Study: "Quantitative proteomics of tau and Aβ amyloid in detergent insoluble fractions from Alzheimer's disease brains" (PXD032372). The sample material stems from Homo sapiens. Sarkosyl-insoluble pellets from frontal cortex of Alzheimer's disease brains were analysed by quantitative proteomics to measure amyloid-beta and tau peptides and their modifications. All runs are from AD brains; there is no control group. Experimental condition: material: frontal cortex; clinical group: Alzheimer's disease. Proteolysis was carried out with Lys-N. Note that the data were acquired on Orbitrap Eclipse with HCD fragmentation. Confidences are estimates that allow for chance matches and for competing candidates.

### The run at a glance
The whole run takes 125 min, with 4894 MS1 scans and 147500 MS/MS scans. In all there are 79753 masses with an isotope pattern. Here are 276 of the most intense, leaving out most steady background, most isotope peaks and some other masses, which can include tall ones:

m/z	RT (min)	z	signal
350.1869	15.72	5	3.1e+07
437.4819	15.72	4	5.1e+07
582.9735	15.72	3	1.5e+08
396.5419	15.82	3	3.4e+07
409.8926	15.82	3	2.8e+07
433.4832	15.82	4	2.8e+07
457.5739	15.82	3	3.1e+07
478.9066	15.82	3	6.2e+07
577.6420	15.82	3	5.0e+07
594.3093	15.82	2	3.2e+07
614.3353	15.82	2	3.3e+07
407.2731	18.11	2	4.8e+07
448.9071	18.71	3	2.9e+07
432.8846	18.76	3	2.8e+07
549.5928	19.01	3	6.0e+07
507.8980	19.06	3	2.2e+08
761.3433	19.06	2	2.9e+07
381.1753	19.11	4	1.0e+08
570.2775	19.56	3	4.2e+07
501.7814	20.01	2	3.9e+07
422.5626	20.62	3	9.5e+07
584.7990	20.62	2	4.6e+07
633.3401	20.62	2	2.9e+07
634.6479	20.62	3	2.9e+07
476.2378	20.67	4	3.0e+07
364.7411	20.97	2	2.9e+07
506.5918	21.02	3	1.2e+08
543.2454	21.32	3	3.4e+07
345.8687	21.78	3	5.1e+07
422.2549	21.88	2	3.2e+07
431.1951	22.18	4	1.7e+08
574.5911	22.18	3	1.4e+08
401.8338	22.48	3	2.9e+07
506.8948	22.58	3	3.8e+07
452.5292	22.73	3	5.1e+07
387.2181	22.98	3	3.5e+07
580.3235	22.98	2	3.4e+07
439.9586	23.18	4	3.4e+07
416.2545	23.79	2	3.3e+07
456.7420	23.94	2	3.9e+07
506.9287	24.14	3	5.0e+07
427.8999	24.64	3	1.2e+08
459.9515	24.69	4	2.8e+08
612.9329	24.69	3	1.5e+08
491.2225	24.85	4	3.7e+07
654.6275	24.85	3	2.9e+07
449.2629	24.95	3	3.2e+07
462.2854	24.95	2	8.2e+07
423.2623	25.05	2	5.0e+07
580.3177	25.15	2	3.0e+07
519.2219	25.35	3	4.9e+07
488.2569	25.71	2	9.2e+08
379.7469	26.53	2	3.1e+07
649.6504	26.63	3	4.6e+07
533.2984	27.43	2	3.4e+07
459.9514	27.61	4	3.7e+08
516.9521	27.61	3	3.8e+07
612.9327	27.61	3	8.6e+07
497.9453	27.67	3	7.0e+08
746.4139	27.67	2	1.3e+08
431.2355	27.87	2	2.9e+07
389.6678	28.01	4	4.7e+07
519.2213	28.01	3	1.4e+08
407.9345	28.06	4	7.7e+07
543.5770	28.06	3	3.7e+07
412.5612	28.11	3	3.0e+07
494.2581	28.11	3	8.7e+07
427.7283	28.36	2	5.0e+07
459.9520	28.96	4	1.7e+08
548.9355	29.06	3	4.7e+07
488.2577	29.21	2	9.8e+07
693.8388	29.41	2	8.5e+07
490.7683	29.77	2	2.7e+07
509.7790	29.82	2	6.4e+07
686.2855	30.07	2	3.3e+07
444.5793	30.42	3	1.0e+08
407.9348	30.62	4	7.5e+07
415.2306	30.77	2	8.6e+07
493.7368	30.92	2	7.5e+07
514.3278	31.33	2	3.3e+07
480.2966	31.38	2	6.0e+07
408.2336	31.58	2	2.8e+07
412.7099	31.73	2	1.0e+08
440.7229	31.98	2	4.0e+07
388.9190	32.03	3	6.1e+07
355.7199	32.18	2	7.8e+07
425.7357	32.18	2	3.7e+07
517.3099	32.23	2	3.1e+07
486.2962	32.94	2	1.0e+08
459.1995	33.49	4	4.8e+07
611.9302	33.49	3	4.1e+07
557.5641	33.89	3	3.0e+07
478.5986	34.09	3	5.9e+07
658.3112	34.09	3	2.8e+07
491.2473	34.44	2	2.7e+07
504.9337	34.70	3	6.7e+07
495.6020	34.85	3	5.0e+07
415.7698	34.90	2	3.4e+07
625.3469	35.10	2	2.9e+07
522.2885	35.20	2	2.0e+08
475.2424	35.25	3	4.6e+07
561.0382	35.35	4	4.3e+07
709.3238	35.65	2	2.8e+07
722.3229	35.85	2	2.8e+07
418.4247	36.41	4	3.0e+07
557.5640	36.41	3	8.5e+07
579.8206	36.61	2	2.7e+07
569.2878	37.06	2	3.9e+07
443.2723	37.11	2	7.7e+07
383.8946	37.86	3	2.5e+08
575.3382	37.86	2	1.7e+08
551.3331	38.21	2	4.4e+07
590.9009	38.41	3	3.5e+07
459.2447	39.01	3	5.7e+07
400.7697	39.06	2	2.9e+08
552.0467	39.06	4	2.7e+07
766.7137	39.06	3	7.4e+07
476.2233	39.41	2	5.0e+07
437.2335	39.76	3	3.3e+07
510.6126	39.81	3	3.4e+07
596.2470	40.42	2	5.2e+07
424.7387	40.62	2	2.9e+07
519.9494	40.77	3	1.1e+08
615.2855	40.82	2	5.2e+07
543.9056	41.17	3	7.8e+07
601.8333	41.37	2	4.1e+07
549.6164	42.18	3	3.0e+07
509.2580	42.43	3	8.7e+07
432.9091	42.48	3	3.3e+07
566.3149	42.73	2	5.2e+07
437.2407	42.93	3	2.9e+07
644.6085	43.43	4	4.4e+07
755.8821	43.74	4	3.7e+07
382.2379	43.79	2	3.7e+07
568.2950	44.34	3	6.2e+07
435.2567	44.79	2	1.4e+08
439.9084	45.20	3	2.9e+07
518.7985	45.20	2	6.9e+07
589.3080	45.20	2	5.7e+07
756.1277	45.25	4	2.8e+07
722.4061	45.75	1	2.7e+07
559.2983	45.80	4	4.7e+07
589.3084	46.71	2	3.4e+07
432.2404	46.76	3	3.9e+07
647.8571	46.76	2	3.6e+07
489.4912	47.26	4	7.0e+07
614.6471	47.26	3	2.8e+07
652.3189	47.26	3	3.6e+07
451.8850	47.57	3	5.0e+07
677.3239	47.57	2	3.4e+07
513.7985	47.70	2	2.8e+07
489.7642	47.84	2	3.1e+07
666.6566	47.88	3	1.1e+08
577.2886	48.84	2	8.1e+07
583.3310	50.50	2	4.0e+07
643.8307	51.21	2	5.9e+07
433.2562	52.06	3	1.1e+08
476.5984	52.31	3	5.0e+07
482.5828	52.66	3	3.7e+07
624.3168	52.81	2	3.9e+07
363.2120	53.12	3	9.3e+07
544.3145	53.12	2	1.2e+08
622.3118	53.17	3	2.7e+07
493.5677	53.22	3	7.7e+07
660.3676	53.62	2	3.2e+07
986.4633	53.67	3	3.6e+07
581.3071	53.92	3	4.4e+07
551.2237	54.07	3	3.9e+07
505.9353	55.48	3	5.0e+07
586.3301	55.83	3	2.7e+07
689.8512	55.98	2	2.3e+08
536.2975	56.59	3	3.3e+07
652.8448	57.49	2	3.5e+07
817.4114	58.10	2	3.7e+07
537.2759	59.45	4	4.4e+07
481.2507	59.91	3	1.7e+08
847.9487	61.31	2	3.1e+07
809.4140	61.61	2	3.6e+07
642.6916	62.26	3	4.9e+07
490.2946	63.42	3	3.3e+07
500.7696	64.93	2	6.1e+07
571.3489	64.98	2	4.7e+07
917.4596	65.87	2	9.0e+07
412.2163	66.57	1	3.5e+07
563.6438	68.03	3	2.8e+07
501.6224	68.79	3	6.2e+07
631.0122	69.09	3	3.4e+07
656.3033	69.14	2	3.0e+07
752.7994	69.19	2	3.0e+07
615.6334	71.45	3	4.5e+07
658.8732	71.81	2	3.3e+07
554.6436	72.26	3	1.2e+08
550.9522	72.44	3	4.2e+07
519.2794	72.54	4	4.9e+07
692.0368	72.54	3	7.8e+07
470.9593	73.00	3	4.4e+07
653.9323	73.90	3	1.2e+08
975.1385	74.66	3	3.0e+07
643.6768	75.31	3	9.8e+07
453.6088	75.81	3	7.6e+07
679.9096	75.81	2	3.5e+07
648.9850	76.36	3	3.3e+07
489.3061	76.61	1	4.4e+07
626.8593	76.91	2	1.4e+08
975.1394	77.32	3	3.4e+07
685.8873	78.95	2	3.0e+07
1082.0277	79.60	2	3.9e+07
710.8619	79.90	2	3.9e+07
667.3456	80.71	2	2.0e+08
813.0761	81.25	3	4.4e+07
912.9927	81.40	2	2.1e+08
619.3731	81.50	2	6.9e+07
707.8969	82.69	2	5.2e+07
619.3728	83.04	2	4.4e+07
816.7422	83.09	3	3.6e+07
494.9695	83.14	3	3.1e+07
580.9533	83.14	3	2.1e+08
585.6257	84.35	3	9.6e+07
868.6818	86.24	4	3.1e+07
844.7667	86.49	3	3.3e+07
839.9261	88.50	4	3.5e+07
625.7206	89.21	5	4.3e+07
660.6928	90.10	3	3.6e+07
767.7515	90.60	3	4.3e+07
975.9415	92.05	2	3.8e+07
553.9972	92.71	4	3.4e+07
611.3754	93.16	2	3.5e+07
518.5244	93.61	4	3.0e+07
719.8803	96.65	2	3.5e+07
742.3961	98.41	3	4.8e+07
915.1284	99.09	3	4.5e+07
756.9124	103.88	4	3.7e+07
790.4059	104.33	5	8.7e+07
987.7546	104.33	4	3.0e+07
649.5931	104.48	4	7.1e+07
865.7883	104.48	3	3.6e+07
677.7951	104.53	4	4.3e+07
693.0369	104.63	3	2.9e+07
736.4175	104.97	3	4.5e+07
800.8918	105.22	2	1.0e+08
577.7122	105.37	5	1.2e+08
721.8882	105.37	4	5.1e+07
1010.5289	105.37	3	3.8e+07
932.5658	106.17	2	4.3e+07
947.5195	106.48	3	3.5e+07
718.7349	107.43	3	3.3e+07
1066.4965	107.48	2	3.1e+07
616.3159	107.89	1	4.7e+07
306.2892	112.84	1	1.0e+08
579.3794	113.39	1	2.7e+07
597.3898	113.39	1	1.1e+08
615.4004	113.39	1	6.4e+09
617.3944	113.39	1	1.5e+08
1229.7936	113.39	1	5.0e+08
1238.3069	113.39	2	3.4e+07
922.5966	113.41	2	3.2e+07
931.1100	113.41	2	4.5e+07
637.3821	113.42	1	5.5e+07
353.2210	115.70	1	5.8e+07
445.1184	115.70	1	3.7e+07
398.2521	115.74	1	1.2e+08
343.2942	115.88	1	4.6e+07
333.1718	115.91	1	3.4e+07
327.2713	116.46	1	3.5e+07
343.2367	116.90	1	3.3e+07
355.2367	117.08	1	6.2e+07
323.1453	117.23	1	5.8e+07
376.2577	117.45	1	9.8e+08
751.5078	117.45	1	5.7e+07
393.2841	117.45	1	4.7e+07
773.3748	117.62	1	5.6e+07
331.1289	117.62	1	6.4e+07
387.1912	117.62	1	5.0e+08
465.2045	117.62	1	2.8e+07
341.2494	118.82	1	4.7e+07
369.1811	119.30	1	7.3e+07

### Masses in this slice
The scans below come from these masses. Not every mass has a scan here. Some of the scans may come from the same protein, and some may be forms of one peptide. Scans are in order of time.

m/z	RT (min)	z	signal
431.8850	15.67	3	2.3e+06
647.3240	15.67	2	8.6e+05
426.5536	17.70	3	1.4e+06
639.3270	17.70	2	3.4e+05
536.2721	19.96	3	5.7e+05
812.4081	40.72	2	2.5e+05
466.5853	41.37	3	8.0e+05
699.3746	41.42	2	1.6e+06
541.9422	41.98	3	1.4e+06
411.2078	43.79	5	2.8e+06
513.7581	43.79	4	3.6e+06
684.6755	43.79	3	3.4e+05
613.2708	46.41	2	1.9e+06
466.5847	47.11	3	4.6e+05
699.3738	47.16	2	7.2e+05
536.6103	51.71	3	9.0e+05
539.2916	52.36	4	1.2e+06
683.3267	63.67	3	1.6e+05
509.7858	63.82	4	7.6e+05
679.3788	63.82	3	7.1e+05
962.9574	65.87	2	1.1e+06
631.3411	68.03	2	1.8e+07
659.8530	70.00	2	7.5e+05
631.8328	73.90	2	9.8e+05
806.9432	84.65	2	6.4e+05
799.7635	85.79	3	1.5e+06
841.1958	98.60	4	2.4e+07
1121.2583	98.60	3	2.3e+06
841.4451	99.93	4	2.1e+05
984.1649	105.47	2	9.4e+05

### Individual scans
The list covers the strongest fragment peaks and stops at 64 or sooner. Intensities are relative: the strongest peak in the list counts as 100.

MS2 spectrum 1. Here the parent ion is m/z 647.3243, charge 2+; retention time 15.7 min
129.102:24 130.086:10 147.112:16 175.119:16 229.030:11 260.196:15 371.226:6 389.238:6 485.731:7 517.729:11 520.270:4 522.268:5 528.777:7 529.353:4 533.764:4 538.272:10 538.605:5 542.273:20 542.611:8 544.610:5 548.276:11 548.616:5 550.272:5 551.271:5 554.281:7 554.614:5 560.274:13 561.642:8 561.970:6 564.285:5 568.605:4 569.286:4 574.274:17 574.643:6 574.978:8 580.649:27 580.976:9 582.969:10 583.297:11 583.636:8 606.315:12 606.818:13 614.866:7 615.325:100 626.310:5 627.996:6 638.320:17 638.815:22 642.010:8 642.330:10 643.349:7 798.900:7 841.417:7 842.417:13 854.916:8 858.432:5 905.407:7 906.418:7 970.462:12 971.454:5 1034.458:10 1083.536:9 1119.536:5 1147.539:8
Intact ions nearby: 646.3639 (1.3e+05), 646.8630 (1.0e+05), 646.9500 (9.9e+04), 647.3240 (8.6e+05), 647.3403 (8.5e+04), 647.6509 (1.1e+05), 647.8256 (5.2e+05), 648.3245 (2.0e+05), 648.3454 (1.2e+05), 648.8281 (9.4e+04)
Sequence: KKDRDM[Oxidation]DELK (90%)
Protein: Sodium/potassium-transporting ATPase subunit alpha-1 (ATP1A1, P05023)
Fragment assignments:
y(1) 147.112
y(2) 260.196
y(3) 389.238
b(5) 643.349
b(7) 905.407
b(8) 1034.458
b(8)^2 517.729
b(9) 1147.539
b(9)^2 574.274
y(1)-H2O 129.102
y(1)-NH3 130.086
y(3)-H2O 371.226
y(7)-CH4SO 858.432
b(7)-CH4SO 841.417
b(9)-CH4SO 1083.536
a(9) 1119.536
precursor-CH4SO^2 615.325
precursor-H2O^2 638.320
precursor-NH3^2 638.815
b(7)+i 906.418

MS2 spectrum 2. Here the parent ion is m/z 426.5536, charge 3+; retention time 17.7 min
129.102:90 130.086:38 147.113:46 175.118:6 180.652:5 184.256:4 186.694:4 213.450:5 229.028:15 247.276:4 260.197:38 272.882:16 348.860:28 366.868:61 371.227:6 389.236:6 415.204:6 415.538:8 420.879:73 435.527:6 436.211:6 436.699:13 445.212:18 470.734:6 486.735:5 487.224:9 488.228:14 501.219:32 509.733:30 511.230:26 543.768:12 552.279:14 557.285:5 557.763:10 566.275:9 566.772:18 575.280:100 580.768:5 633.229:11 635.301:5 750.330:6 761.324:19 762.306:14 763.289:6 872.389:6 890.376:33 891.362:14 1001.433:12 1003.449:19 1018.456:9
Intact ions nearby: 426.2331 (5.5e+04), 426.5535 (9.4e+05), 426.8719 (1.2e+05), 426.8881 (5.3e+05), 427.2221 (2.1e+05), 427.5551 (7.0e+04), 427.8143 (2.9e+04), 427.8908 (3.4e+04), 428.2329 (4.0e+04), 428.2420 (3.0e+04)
Relative to scan 1, this peptide measures about 16.00 Da lighter. The peaks in common include that scan's y(1), y(2) and y(3). Shifted by that mass, divided by the ion's charge: that scan's b(8) to 1018.456, b(8)^2 to 509.733, b(9)^2 to 566.275.
Sequence: KKDRDMDELK (99%)
Protein: Sodium/potassium-transporting ATPase subunit alpha-1 (ATP1A1, P05023)
Fragment assignments:
y(1) 147.113
y(2) 260.197
y(3) 389.236
y(5) 635.301
y(6) 750.330
y(8)^2 511.230
y(9)^2 575.280
b(2)^2 129.102
b(7)^2 445.212
b(8) 1018.456
b(8)^2 509.733
b(9)^2 566.275
y(1)-NH3 130.086
y(3)-H2O 371.227
y(8)-H2O 1003.449
y(9)-NH3^2 566.772
b(7)-NH3 872.389
b(7)-H2O^2 436.211
b(7)-NH3^2 436.699
b(8)-NH3 1001.433
b(8)-NH3^2 501.219
b(9)-NH3^2 557.763
precursor-NH3^3 420.879

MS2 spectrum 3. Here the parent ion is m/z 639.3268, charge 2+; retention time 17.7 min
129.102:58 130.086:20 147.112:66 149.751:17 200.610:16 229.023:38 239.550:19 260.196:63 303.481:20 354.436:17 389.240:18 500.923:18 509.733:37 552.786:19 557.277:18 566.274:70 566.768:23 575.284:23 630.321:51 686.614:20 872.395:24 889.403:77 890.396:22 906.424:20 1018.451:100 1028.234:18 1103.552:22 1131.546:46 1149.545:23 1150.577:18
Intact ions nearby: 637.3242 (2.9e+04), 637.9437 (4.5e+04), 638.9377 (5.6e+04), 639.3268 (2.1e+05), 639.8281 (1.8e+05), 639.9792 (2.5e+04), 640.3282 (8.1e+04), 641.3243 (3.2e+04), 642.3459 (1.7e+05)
The same neutral mass as scan 2, at another charge and at about the same time. Recurring here: scan 2's b(8), b(8)^2, b(9)^2, y(1), y(2), y(3) and y(9)^2.
Sequence: KKDRDMDELK (98%)
Protein: Sodium/potassium-transporting ATPase subunit alpha-1 (ATP1A1, P05023)
Fragment assignments:
y(1) 147.112
y(2) 260.196
y(3) 389.240
y(7) 906.424
y(9) 1149.545
y(9)^2 575.284
b(7) 889.403
b(8) 1018.451
b(8)^2 509.733
b(9) 1131.546
b(9)^2 566.274
y(1)-H2O 129.102
y(1)-NH3 130.086
y(9)-NH3^2 566.768
b(7)-NH3 872.395
b(9)-H2O^2 557.277
a(9) 1103.552
precursor-H2O^2 630.321

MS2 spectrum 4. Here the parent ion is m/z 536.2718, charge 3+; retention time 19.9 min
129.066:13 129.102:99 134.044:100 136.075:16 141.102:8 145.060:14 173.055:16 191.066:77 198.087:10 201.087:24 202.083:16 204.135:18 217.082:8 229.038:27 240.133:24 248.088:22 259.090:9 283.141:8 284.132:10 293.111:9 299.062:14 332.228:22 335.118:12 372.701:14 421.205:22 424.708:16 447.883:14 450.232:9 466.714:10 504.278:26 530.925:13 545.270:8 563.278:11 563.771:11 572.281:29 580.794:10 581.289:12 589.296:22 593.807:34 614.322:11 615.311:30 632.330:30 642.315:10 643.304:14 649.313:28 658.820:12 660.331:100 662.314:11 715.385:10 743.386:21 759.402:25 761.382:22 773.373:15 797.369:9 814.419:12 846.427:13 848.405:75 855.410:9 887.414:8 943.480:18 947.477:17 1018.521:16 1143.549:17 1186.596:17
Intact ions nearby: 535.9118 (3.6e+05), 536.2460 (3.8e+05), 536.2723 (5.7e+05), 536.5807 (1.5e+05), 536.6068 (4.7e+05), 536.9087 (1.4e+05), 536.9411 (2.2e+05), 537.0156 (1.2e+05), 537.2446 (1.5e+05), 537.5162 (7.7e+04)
Sequence: KYEPAAVSEQGDKKG (99%)
Protein: Sodium/potassium-transporting ATPase subunit alpha-1 (ATP1A1, P05023)
Fragment assignments:
y(2) 204.135
y(3) 332.228
y(5) 504.278
y(6) 632.330
y(7) 761.382
y(8) 848.405
y(8)^2 424.708
y(9) 947.477
y(10) 1018.521
y(11)^2 545.270
y(12) 1186.596
y(12)^2 593.807
b(3) 421.205
b(5) 589.296
b(6) 660.331
b(7) 759.402
b(8) 846.427
y(6)-H2O 614.322
y(6)-NH3 615.311
y(13)-H2O^2 649.313
b(5)-NH3 572.281
b(6)-H2O 642.315
b(6)-NH3 643.304
b(11)-NH3 1143.549
internal GD-CO 145.060
internal GD 173.055
internal SE 217.082
internal PAA 240.133
internal YE 293.111
Y immonium 136.075

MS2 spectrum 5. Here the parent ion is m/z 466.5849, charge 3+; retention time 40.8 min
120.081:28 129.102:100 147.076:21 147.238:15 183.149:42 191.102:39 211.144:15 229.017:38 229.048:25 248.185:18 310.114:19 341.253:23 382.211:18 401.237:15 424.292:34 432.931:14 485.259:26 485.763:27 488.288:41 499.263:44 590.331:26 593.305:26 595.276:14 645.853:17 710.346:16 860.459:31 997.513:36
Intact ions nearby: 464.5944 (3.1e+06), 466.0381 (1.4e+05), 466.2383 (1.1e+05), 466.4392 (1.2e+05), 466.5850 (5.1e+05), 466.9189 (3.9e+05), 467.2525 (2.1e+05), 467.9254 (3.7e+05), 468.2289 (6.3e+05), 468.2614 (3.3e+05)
Sequence: KVIM[Oxidation]VTGDHPITA (99%)
Protein: Sodium/potassium-transporting ATPase subunit alpha-1 (ATP1A1, P05023) (or a close relative)
Fragment assignments:
y(2) 191.102
y(4) 401.237
y(7) 710.346
b(3) 341.253
b(4) 488.288
b(8) 860.459
b(9) 997.513
b(9)^2 499.263
b(2)-NH3 211.144
b(4)-CH4SO 424.292
b(12)-H2O^2 645.853
internal GDH 310.114

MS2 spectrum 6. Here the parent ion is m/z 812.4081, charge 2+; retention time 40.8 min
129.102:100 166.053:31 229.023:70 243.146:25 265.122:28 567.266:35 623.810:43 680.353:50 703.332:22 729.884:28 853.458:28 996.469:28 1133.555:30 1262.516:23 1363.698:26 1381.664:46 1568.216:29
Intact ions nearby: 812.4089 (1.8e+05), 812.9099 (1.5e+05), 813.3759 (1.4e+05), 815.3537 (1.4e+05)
Sequence: KNPNTSEPQHLLVM[Oxidation] (99%)
Protein: Sodium/potassium-transporting ATPase subunit alpha-1 (ATP1A1, P05023)
Fragment assignments:
y(1) 166.053
y(2) 265.122
y(7) 853.458
y(12) 1381.664
b(2) 243.146
b(9) 996.469
b(10)^2 567.266
b(11)^2 623.810
b(12)^2 680.353
b(13)^2 729.884

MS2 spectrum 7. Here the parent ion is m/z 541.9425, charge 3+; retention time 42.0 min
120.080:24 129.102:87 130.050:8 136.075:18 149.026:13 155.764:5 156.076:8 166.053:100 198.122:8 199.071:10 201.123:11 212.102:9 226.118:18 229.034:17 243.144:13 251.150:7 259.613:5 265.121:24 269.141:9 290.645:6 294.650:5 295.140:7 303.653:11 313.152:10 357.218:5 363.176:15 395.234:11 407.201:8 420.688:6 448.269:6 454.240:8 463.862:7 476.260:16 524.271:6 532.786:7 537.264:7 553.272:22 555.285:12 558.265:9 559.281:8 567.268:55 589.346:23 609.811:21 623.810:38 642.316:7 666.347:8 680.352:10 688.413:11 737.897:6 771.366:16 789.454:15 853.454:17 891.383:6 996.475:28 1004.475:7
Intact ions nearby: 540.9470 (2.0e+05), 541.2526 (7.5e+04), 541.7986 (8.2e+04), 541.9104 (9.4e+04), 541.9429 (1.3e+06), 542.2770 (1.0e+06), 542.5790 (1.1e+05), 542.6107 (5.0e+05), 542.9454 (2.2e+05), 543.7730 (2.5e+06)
Same neutral mass as scan 6, in a different charge state. The peaks in common include scan 6's b(2), b(9), b(10)^2, b(11)^2, b(12)^2, y(1), y(2) and y(7).
Sequence: KNPNTSEPQHLLVM[Oxidation] (99%)
Protein: Sodium/potassium-transporting ATPase subunit alpha-1 (ATP1A1, P05023)
Fragment assignments:
y(1) 166.053
y(2) 265.121
y(7) 853.454
b(2) 243.144
b(4) 454.240
b(5) 555.285
b(6) 642.316
b(7) 771.366
b(9) 996.475
b(10)^2 567.268
b(11)^2 623.810
b(12)^2 680.352
y(2)-CH4SO 201.123
y(7)-CH4SO 789.454
b(2)-NH3 226.118
b(5)-H2O^2 269.141
b(6)-NH3^2 313.152
b(10)-H2O^2 558.265
internal NP 212.102
internal HL 251.150
internal PQH 363.176
internal PQHL 476.260
internal PQHLL 589.346
internal PQHLLV 688.413

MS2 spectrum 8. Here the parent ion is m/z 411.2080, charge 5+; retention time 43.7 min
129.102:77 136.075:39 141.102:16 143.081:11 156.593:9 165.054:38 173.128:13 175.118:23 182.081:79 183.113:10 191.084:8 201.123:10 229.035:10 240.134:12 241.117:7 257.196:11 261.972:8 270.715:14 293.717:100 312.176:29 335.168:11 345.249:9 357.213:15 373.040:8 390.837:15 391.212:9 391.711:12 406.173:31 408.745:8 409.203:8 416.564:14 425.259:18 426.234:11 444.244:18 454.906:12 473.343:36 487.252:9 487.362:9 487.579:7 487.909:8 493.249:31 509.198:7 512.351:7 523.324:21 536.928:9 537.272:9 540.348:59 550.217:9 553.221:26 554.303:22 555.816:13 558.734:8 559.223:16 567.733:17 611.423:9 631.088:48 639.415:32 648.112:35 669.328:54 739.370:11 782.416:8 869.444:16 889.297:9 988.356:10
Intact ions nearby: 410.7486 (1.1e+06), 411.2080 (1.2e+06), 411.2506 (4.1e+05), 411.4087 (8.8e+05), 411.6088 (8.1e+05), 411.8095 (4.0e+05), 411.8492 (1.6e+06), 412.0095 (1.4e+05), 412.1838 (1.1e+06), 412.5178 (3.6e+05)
Sequence: KEVSMDDHKLSLDELHR (99%)
Protein: Sodium/potassium-transporting ATPase subunit alpha-1 (ATP1A1, P05023)
Fragment assignments:
y(1) 175.118
y(2) 312.176
y(2)^2 156.593
y(3) 425.259
y(4) 554.303
y(5) 669.328
y(5)^2 335.168
y(6) 782.416
y(6)^2 391.711
y(7) 869.444
y(9)^2 555.816
y(10)^3 416.564
y(11)^3 454.906
y(12)^2 739.370
y(12)^3 493.249
y(13)^3 536.928
b(3) 357.213
b(4) 444.244
y(4)-NH3 537.272
b(2)-H2O 240.134
b(2)-NH3 241.117
b(4)-H2O 426.234

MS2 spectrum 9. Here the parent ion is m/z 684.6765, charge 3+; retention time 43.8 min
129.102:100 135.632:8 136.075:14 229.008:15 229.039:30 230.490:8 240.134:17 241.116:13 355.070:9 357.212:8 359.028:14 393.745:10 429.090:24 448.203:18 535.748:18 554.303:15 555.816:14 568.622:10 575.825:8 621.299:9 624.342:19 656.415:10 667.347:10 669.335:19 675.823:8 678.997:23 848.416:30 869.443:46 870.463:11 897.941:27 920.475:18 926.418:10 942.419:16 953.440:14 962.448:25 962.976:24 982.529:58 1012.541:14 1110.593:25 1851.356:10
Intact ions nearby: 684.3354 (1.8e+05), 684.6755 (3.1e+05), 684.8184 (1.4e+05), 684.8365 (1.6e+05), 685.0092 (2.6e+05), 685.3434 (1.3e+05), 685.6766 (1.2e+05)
The same neutral mass as scan 8, in a different charge state and at about the same time. Recurring here: scan 8's b(3), y(4), y(5), y(7) and y(9)^2.
Sequence: KEVSMDDHKLSLDELHR (99%)
Protein: Sodium/potassium-transporting ATPase subunit alpha-1 (ATP1A1, P05023)
Fragment assignments:
y(4) 554.303
y(5) 669.335
y(7) 869.443
y(8) 982.529
y(9)^2 555.816
y(10)^2 624.342
y(14)^2 848.416
y(15)^2 897.941
b(3) 357.212
b(9)^2 535.748
b(2)-H2O 240.134
b(2)-NH3 241.116
precursor-NH3^3 678.997

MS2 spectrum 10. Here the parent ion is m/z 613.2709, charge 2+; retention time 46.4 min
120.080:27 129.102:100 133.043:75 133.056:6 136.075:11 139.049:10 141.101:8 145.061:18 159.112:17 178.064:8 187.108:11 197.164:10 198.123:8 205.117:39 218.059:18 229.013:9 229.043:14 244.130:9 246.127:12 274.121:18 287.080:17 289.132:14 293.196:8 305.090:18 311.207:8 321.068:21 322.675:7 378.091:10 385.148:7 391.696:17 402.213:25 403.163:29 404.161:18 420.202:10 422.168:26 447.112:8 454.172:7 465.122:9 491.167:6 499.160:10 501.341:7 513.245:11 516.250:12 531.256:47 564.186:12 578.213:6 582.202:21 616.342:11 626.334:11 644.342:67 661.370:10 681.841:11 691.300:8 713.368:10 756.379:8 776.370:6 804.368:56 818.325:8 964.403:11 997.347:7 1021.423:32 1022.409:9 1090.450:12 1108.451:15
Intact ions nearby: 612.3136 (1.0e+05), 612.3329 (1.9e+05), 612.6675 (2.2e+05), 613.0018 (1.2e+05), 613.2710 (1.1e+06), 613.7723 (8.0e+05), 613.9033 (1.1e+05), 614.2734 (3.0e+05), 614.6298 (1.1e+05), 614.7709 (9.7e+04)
Sequence: KC[Carbamidomethyl]IELC[Carbamidomethyl]C[Carbamidomethyl]GSV (99%)
Protein: Sodium/potassium-transporting ATPase subunit alpha-1 (ATP1A1, P05023)
Fragment assignments:
y(2) 205.117
y(4) 422.168
y(5) 582.202
b(2) 289.132
b(3) 402.213
b(4) 531.256
b(5) 644.342
b(5)^2 322.675
b(6) 804.368
b(7) 964.403
b(8) 1021.423
b(9) 1108.451
y(2)-H2O 187.108
y(3)-H2O 244.130
y(4)-H2O 404.161
y(5)-H2O 564.186
b(4)-H2O 513.245
b(5)-H2O 626.334
b(9)-H2O 1090.450
internal GS 145.061
internal C[Carbamidomethyl]G 218.059
internal C[Carbamidomethyl]I-CO 246.127
internal C[Carbamidomethyl]I 274.121
internal C[Carbamidomethyl]GS-H2O 287.080
internal C[Carbamidomethyl]GS 305.090
internal C[Carbamidomethyl]C[Carbamidomethyl] 321.068
internal C[Carbamidomethyl]C[Carbamidomethyl]G 378.091
internal C[Carbamidomethyl]IE 403.163
internal C[Carbamidomethyl]C[Carbamidomethyl]GS 465.122
internal C[Carbamidomethyl]IEL 516.250
C(cam) immonium 133.043

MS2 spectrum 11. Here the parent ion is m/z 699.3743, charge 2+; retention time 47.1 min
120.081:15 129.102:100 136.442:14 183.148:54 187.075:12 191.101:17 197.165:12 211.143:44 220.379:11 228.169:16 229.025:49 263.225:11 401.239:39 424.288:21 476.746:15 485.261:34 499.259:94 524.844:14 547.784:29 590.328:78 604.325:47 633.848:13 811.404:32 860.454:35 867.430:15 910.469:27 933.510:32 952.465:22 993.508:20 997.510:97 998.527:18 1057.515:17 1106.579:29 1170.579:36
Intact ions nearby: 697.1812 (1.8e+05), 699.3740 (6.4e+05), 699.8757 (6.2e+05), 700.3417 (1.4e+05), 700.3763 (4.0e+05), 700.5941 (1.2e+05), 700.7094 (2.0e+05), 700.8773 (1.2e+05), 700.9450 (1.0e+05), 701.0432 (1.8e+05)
Same neutral mass as scan 5, in a different charge state, but 6 min later. Shared peaks include that scan's b(8), b(9), b(9)^2, y(2) and y(4).
Sequence: KVIM[Oxidation]VTGDHPITA (99%)
Protein: Sodium/potassium-transporting ATPase subunit alpha-1 (ATP1A1, P05023) (or a close relative)
Fragment assignments:
y(2) 191.101
y(4) 401.239
y(8) 811.404
y(9) 910.469
y(11) 1170.579
b(2) 228.169
b(8) 860.454
b(9) 997.510
b(9)^2 499.259
b(10)^2 547.784
b(11)^2 604.325
y(11)-CH4SO 1106.579
b(2)-NH3 211.143
b(4)-CH4SO 424.288
b(9)-CH4SO 933.510

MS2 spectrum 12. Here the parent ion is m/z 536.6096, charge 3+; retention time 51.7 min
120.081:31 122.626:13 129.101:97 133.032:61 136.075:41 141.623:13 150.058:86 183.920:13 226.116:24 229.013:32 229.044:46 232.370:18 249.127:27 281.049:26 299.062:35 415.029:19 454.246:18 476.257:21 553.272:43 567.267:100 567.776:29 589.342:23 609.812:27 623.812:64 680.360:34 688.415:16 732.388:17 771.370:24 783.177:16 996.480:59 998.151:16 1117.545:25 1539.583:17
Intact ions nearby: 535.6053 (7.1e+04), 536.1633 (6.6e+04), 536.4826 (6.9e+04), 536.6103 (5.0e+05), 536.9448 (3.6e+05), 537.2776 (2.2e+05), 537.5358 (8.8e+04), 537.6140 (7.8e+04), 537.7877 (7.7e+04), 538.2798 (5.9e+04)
Against scan 6, this peptide measures about 15.99 Da lighter. Shared peaks include that scan's b(9), b(10)^2, b(11)^2 and b(12)^2. Moved by the same mass: that scan's y(1) to 150.058, y(2) to 249.127.
Sequence: KNPNTSEPQHLLVM (99%)
Protein: Sodium/potassium-transporting ATPase subunit alpha-1 (ATP1A1, P05023)
Fragment assignments:
y(1) 150.058
y(2) 249.127
b(4) 454.246
b(7) 771.370
b(9) 996.480
b(10)^2 567.267
b(11)^2 623.812
b(12)^2 680.360
b(2)-NH3 226.116
internal PQHLLV 688.415

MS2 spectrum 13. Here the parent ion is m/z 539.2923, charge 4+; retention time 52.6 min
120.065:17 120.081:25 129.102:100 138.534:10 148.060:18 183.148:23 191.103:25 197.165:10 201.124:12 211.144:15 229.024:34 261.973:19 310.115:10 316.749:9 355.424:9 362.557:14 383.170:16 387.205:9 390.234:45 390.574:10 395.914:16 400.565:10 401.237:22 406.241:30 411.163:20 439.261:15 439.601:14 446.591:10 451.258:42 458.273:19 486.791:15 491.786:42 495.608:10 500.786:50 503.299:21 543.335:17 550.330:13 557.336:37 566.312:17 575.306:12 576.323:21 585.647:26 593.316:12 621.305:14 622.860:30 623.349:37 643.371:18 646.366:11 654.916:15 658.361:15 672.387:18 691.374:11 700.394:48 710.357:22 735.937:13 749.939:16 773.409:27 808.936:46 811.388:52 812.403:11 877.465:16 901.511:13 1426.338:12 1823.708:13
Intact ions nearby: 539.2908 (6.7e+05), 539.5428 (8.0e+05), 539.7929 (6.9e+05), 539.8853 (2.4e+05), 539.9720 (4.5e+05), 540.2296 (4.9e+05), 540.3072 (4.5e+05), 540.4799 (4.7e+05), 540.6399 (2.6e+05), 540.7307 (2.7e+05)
Compared with scan 11, the neutral mass is about 756.41 Da heavier. The peaks in common include that scan's y(2), y(4) and y(8). Moved by the same mass, divided by the ion's charge: that scan's b(9)^2 to 877.465 (b(16)^2 here).
Sequence: KC[Carbamidomethyl]RSAGIKVIMVTGDHPITA (99%)
Protein: Sodium/potassium-transporting ATPase subunit alpha-1 (ATP1A1, P05023) (or a close relative)
Fragment assignments:
y(2) 191.103
y(4) 401.237
y(7) 710.357
y(8) 811.388
y(13)^2 691.374
b(7) 773.409
b(7)^2 387.205
b(8) 901.511
b(8)^2 451.258
b(9)^2 500.786
b(10)^2 557.336
b(11)^2 622.860
b(12)^2 672.387
b(15)^2 808.936
b(16)^2 877.465
b(9)-H2O^2 491.786
internal GDH 310.115
internal TGDH 411.163

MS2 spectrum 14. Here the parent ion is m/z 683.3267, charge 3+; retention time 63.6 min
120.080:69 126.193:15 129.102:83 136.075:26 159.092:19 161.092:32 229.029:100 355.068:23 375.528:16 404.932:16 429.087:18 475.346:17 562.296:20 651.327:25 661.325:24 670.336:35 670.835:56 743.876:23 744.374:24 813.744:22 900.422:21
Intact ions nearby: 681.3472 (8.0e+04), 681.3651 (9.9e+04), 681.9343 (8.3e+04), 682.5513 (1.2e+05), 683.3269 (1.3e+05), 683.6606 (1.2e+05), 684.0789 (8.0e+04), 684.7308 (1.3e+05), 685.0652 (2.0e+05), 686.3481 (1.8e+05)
Sequence: KRLYGSEAFATDFQDSAAA (60%)
Protein: Alpha-1-antichymotrypsin (SERPINA3, P01011), if the peptide is right
Fragment assignments:
y(2) 161.092
b(10)^2 562.296
b(12)^2 670.336
b(13)^2 743.876
b(12)-H2O^2 661.325
b(16)-NH3^2 900.422
F immonium 120.080
Y immonium 136.075
b(12)^2+i 670.835
b(13)^2+i 744.374

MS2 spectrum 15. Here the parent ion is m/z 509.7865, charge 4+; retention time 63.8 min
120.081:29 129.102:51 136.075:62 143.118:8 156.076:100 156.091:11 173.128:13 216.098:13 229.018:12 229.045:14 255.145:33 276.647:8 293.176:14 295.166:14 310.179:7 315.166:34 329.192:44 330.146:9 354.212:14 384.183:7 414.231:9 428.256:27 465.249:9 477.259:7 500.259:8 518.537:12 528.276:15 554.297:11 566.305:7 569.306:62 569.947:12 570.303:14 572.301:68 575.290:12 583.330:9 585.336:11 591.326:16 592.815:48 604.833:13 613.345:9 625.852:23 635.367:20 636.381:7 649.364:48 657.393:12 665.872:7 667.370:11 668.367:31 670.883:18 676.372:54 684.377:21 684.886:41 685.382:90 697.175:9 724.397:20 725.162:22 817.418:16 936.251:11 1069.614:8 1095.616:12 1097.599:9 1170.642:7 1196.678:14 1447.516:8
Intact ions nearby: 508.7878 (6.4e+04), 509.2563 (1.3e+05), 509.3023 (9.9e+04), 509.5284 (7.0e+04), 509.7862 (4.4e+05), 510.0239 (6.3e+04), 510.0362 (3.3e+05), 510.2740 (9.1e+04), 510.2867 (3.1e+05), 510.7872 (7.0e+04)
Sequence: KADLSGITGARNLAVSQVVH (99%)
Protein: Alpha-1-antichymotrypsin (SERPINA3, P01011)
Fragment assignments:
y(1) 156.076
y(2) 255.145
y(3) 354.212
y(5) 569.306
y(6) 668.367
y(12)^2 625.852
y(13)^2 676.372
b(3) 315.166
b(4) 428.256
b(6) 572.301
b(7) 685.382
b(12)^2 592.815
b(13)^2 649.364
b(14)^2 684.886
y(4)-NH3 465.249
y(5)-NH3^2 276.647
y(14)-NH3^2 724.397
b(6)-H2O 554.297
b(7)-H2O 667.370
a(7) 657.393
internal SQ 216.098
internal VSQV 414.231

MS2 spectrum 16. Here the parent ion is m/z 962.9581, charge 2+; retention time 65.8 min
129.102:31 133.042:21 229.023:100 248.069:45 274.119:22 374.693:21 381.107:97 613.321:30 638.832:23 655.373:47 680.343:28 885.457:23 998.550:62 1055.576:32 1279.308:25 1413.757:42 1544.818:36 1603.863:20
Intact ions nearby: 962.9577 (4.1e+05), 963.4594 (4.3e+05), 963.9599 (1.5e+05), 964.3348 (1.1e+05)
Sequence: KNLEAVETLGSTSTIC[Carbamidomethyl]SD (90%)
Protein: Sodium/potassium-transporting ATPase subunit alpha-1 (ATP1A1, P05023) (or a close relative)
Fragment assignments:
y(3) 381.107
b(6) 655.373
b(8) 885.457
b(9) 998.550
b(10) 1055.576
b(15) 1544.818
b(12)-H2O^2 613.321
internal C[Carbamidomethyl]S 248.069
internal IC[Carbamidomethyl] 274.119
C(cam) immonium 133.042

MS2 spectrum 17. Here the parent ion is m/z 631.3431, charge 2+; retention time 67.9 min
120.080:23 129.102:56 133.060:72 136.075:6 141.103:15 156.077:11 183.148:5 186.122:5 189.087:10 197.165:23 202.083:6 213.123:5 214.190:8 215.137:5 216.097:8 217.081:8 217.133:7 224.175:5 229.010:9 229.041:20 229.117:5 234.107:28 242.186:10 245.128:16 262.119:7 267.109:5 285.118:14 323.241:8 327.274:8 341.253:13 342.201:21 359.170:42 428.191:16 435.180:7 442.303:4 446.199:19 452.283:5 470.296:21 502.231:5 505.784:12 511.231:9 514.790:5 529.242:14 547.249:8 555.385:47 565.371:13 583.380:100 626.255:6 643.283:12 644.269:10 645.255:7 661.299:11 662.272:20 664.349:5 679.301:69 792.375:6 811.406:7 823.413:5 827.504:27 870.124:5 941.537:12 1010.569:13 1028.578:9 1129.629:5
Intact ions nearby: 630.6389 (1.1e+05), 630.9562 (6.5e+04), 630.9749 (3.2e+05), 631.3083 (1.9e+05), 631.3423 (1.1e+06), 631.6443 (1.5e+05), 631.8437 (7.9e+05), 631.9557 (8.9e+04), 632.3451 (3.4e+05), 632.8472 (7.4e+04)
Sequence: KIVEIPFNSTN (99%)
Protein: Sodium/potassium-transporting ATPase subunit alpha-1 (ATP1A1, P05023)
Fragment assignments:
y(1) 133.060
y(2) 234.107
y(4) 435.180
y(6) 679.301
y(7) 792.375
b(2) 242.186
b(3) 341.253
b(4) 470.296
b(5) 583.380
b(7) 827.504
b(8) 941.537
b(9) 1028.578
b(9)^2 514.790
b(10) 1129.629
y(2)-H2O 216.097
y(2)-NH3 217.081
y(6)-H2O 661.299
y(6)-NH3 662.272
b(2)-H2O 224.175
b(3)-H2O 323.241
b(4)-H2O 452.283
b(5)-H2O 565.371
b(9)-H2O 1010.569
b(9)-H2O^2 505.784
a(2) 214.190
a(4) 442.303
a(5) 555.385
internal ST 189.087
internal NS 202.083
internal PF-CO 217.133
internal VE 229.117
internal PF 245.128
internal FN 262.119
internal IVE 342.201
internal PFN 359.170
internal PFNS 446.199
internal PFNST 547.249
F immonium 120.080

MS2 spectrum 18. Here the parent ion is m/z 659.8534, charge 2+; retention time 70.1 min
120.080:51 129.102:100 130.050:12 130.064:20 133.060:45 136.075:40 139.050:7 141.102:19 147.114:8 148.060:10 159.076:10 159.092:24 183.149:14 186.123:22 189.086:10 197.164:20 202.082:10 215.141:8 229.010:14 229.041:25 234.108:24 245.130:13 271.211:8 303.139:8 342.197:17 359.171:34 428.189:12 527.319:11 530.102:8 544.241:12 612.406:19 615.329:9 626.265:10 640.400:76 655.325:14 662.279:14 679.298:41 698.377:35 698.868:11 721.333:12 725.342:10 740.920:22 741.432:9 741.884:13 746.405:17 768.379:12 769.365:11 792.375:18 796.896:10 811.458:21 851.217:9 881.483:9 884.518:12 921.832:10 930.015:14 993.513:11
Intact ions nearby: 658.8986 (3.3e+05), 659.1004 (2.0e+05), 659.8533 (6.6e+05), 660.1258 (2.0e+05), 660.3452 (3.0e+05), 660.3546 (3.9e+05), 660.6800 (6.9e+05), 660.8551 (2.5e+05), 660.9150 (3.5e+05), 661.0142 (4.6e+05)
Relative to scan 17, the neutral mass is about 57.02 Da heavier. Shared peaks include that scan's y(1), y(2), y(6) and y(7). Moved by the same mass: scan 17's b(4) to 527.319, b(5) to 640.400, b(7) to 884.518.
Sequence: [Carbamidomethyl]-KIVEIPFNSTN (55%); else KIVE[Carbamidomethyl]IPFNSTN (15%); else K[Carbamidomethyl]IVEIPFNSTN (5%)
Protein: Sodium/potassium-transporting ATPase subunit alpha-1 (ATP1A1, P05023), if the peptide is right
Fragment assignments for the leading candidate:
y(1) 133.060
y(2) 234.108
y(6) 679.298
y(7) 792.375
b(1) 186.123
b(4) 527.319
b(5) 640.400
b(7) 884.518
y(6)-NH3 662.279
a(2) 271.211
a(5) 612.406
internal PFN 359.171
F immonium 120.080

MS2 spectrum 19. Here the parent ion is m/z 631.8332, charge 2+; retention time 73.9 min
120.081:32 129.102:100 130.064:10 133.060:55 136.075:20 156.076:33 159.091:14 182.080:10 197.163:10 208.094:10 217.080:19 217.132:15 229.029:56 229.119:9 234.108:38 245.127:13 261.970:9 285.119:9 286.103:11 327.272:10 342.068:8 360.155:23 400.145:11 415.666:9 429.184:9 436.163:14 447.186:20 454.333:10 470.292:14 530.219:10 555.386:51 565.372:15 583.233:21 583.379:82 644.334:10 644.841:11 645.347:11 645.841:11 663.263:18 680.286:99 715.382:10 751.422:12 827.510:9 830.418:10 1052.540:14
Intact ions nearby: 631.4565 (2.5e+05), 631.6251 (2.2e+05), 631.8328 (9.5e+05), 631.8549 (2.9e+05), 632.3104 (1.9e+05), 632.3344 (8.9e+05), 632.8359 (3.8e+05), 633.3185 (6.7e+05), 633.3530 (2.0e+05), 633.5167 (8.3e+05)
Compared with scan 17, this peptide measures about 0.98 Da heavier. The peaks in common include that scan's b(4), b(5), y(1) and y(2). Shifted by that mass: scan 17's y(4) to 436.163, y(6) to 680.286.
Sequence: KIVEIPFN[Deamidated]STN (95%)
Protein: Sodium/potassium-transporting ATPase subunit alpha-1 (ATP1A1, P05023)
Fragment assignments:
y(1) 133.060
y(2) 234.108
y(4) 436.163
y(5) 583.233
y(6) 680.286
b(4) 470.292
b(5) 583.379
y(2)-NH3 217.080
y(6)-NH3 663.263
b(5)-H2O 565.372
a(5) 555.386
internal PF-CO 217.132
internal VE 229.119
internal PF 245.127
internal PFN[Deamidated] 360.155
internal PFN[Deamidated]S 447.186
F immonium 120.081

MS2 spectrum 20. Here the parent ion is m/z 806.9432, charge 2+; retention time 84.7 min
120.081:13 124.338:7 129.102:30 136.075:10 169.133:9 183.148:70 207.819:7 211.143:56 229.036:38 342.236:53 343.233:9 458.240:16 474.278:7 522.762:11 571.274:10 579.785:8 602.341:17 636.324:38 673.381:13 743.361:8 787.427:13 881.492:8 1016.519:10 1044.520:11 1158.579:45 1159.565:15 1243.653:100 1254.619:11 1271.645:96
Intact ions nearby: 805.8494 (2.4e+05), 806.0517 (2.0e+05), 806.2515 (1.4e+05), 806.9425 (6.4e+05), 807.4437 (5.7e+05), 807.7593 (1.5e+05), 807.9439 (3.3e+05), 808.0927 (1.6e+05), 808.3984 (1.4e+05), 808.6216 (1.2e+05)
Sequence: RAVFQANQENLPIL (99%)
Protein: Sodium/potassium-transporting ATPase subunit alpha-1 (ATP1A1, P05023)
Fragment assignments:
y(3) 342.236
b(4) 474.278
b(5) 602.341
b(6) 673.381
b(7) 787.427
b(8)^2 458.240
b(9) 1044.520
b(9)^2 522.762
b(10) 1158.579
b(10)^2 579.785
b(11) 1271.645
b(11)^2 636.324
b(10)-NH3^2 571.274
b(11)-NH3 1254.619
a(9) 1016.519
a(11) 1243.653
internal LP-CO 183.148
internal LP 211.143
F immonium 120.081

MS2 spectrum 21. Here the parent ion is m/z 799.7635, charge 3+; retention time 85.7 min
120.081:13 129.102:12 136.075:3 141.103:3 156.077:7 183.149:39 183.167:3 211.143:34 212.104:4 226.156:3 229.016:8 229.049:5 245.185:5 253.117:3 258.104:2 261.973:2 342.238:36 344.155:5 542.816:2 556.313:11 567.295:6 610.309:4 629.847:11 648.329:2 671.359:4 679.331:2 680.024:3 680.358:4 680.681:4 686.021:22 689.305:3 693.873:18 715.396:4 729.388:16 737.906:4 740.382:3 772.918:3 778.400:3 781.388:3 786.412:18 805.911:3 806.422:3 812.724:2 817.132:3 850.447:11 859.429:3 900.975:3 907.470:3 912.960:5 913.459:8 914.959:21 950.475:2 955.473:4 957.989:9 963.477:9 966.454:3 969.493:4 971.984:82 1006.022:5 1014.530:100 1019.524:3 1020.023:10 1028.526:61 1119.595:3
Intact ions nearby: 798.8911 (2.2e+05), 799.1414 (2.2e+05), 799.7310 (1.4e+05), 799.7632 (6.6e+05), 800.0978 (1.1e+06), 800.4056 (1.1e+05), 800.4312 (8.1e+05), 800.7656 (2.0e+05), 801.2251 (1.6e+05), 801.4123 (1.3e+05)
Relative to scan 20, this peptide measures about 784.40 Da heavier. Recurring here: that scan's y(3). Moved by the same mass, divided by the ion's charge: scan 20's b(8)^2 to 850.447 (b(15)^2 here), b(9)^2 to 914.959 (b(16)^2 here), b(10)^2 to 971.984 (b(17)^2 here), b(11)^2 to 1028.526 (b(18)^2 here).
Sequence: RIAGLC[Carbamidomethyl]NRAVFQANQENLPIL (99%)
Protein: Sodium/potassium-transporting ATPase subunit alpha-1 (ATP1A1, P05023)
Fragment assignments:
y(2) 245.185
y(3) 342.238
b(6) 671.359
b(10)^2 556.313
b(11)^2 629.847
b(12)^2 693.873
b(13)^2 729.388
b(14)^2 786.412
b(15)^2 850.447
b(16)^2 914.959
b(17)^2 971.984
b(18)^2 1028.526
b(17)-NH3^2 963.477
b(18)-H2O^2 1019.524
b(18)-NH3^2 1020.023
internal LP-CO 183.149
internal LP 211.143
F immonium 120.081

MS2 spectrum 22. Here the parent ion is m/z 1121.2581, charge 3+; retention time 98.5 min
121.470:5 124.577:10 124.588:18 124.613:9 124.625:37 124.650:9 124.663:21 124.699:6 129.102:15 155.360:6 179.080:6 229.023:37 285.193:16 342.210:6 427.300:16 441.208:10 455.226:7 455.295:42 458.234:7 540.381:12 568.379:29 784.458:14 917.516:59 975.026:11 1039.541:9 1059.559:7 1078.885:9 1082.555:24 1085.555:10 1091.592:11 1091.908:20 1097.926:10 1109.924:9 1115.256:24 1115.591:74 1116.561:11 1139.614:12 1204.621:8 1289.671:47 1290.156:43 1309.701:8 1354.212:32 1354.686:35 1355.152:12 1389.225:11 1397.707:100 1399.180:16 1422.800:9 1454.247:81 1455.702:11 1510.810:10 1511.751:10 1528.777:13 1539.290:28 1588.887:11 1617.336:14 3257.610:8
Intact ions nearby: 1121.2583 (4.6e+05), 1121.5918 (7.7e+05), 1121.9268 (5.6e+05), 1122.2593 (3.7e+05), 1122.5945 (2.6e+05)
Sequence: KGVGIISEGNETVEDIAARLNIPVSQVNPRDA (90%)
Protein: Sodium/potassium-transporting ATPase subunit alpha-1 (ATP1A1, P05023) (or a close relative)
Fragment assignments:
y(4) 458.234
y(10) 1082.555
y(12) 1309.701
y(17)^2 917.516
y(18)^2 975.026
y(19)^2 1039.541
y(21)^2 1139.614
y(24)^2 1289.671
y(25)^2 1354.212
y(26)^2 1397.707
y(27)^2 1454.247
y(28)^2 1510.810
y(29)^2 1539.290
y(30)^3 1059.559
y(31)^2 1617.336
b(3) 285.193
b(4) 342.210
b(5) 455.295
b(6) 568.379
b(8) 784.458
b(15) 1528.777
y(4)-NH3 441.208
b(15)-NH3 1511.751
a(5) 427.300
precursor-H2O^3 1115.256
precursor-NH3^3 1115.591

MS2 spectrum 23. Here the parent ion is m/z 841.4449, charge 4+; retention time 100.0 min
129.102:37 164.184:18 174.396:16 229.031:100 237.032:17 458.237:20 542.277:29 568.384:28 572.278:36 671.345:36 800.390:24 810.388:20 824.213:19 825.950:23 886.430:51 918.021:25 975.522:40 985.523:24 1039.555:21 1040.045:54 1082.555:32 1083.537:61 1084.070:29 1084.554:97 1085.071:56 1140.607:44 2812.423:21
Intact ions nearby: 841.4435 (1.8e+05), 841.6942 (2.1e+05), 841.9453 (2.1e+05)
Compared with scan 22, this peptide measures about 1.00 Da heavier. Recurring here: scan 22's b(6) and y(4). Shifted by that mass, divided by the ion's charge: that scan's y(10) to 1083.537, y(17)^2 to 918.021, y(18)^2 to 975.522, y(19)^2 to 1040.045.
Sequence: KGVGIISEGNETVEDIAARLNIPVSQ[Deamidated]VNPRDA (80%)
Protein: Sodium/potassium-transporting ATPase subunit alpha-1 (ATP1A1, P05023) (or a close relative), if the peptide is right
Fragment assignments:
y(4) 458.237
y(5) 572.278
y(6) 671.345
y(7) 800.390
y(10) 1083.537
y(10)^2 542.277
y(15)^2 825.950
y(17)^2 918.021
y(18)^2 975.522
y(19)^2 1040.045
b(6) 568.384
b(11) 1084.554
b(21)^2 1084.070
b(22)^2 1140.607

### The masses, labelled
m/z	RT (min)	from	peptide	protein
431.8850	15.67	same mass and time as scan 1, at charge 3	KKDRDM[Oxidation]DELK	ATP1A1
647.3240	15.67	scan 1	KKDRDM[Oxidation]DELK	ATP1A1
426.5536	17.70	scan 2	KKDRDMDELK	ATP1A1
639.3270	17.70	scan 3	KKDRDMDELK	ATP1A1
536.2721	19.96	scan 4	KYEPAAVSEQGDKKG	ATP1A1
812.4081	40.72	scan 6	KNPNTSEPQHLLVM[Oxidation]	ATP1A1
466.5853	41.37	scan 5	KVIM[Oxidation]VTGDHPITA	ATP1A1 (or a close relative)
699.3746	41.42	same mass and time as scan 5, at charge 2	KVIM[Oxidation]VTGDHPITA	ATP1A1 (or a close relative)
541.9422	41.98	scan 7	KNPNTSEPQHLLVM[Oxidation]	ATP1A1
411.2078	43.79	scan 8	KEVSMDDHKLSLDELHR	ATP1A1
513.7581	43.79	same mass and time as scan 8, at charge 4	KEVSMDDHKLSLDELHR	ATP1A1
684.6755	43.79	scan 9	KEVSMDDHKLSLDELHR	ATP1A1
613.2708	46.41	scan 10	KC[Carbamidomethyl]IELC[Carbamidomethyl]C[Carbamidomethyl]GSV	ATP1A1
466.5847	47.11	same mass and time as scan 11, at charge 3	KVIM[Oxidation]VTGDHPITA	ATP1A1 (or a close relative)
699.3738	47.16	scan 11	KVIM[Oxidation]VTGDHPITA	ATP1A1 (or a close relative)
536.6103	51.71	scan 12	KNPNTSEPQHLLVM	ATP1A1
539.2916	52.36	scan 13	KC[Carbamidomethyl]RSAGIKVIMVTGDHPITA	ATP1A1 (or a close relative)
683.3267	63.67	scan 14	KRLYGSEAFATDFQDSAAA (uncertain)	SERPINA3, if the peptide is right
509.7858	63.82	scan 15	KADLSGITGARNLAVSQVVH	SERPINA3
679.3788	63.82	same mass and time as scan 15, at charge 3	KADLSGITGARNLAVSQVVH	SERPINA3
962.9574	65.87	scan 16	KNLEAVETLGSTSTIC[Carbamidomethyl]SD	ATP1A1 (or a close relative)
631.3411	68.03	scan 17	KIVEIPFNSTN	ATP1A1
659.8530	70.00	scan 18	[Carbamidomethyl]-KIVEIPFNSTN (uncertain)	ATP1A1, if the peptide is right
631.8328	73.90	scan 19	KIVEIPFN[Deamidated]STN	ATP1A1
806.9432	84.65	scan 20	RAVFQANQENLPIL	ATP1A1
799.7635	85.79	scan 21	RIAGLC[Carbamidomethyl]NRAVFQANQENLPIL	ATP1A1
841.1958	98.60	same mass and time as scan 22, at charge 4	KGVGIISEGNETVEDIAARLNIPVSQVNPRDA	ATP1A1 (or a close relative)
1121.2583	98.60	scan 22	KGVGIISEGNETVEDIAARLNIPVSQVNPRDA	ATP1A1 (or a close relative)
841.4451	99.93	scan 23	KGVGIISEGNETVEDIAARLNIPVSQ[Deamidated]VNPRDA (uncertain)	ATP1A1 (or a close relative), if the peptide is right
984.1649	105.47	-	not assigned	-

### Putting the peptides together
- Scans 1, 2, 3, 4, 5, 6, 7, 8, 9, 10, 11, 12, 13, 16, 17, 19, 20, 21 and 22: 12 peptides of Sodium/potassium-transporting ATPase subunit alpha-1 (ATP1A1, P05023). These scans cover residues 9-23, 27-53, 359-376, 423-443, 458-467, 476-486, 494-507, 605-624 and 629-660 of its 1023 residues. 4 of the peptides could also come from a close relative. Scans 18 and 23 may belong here too.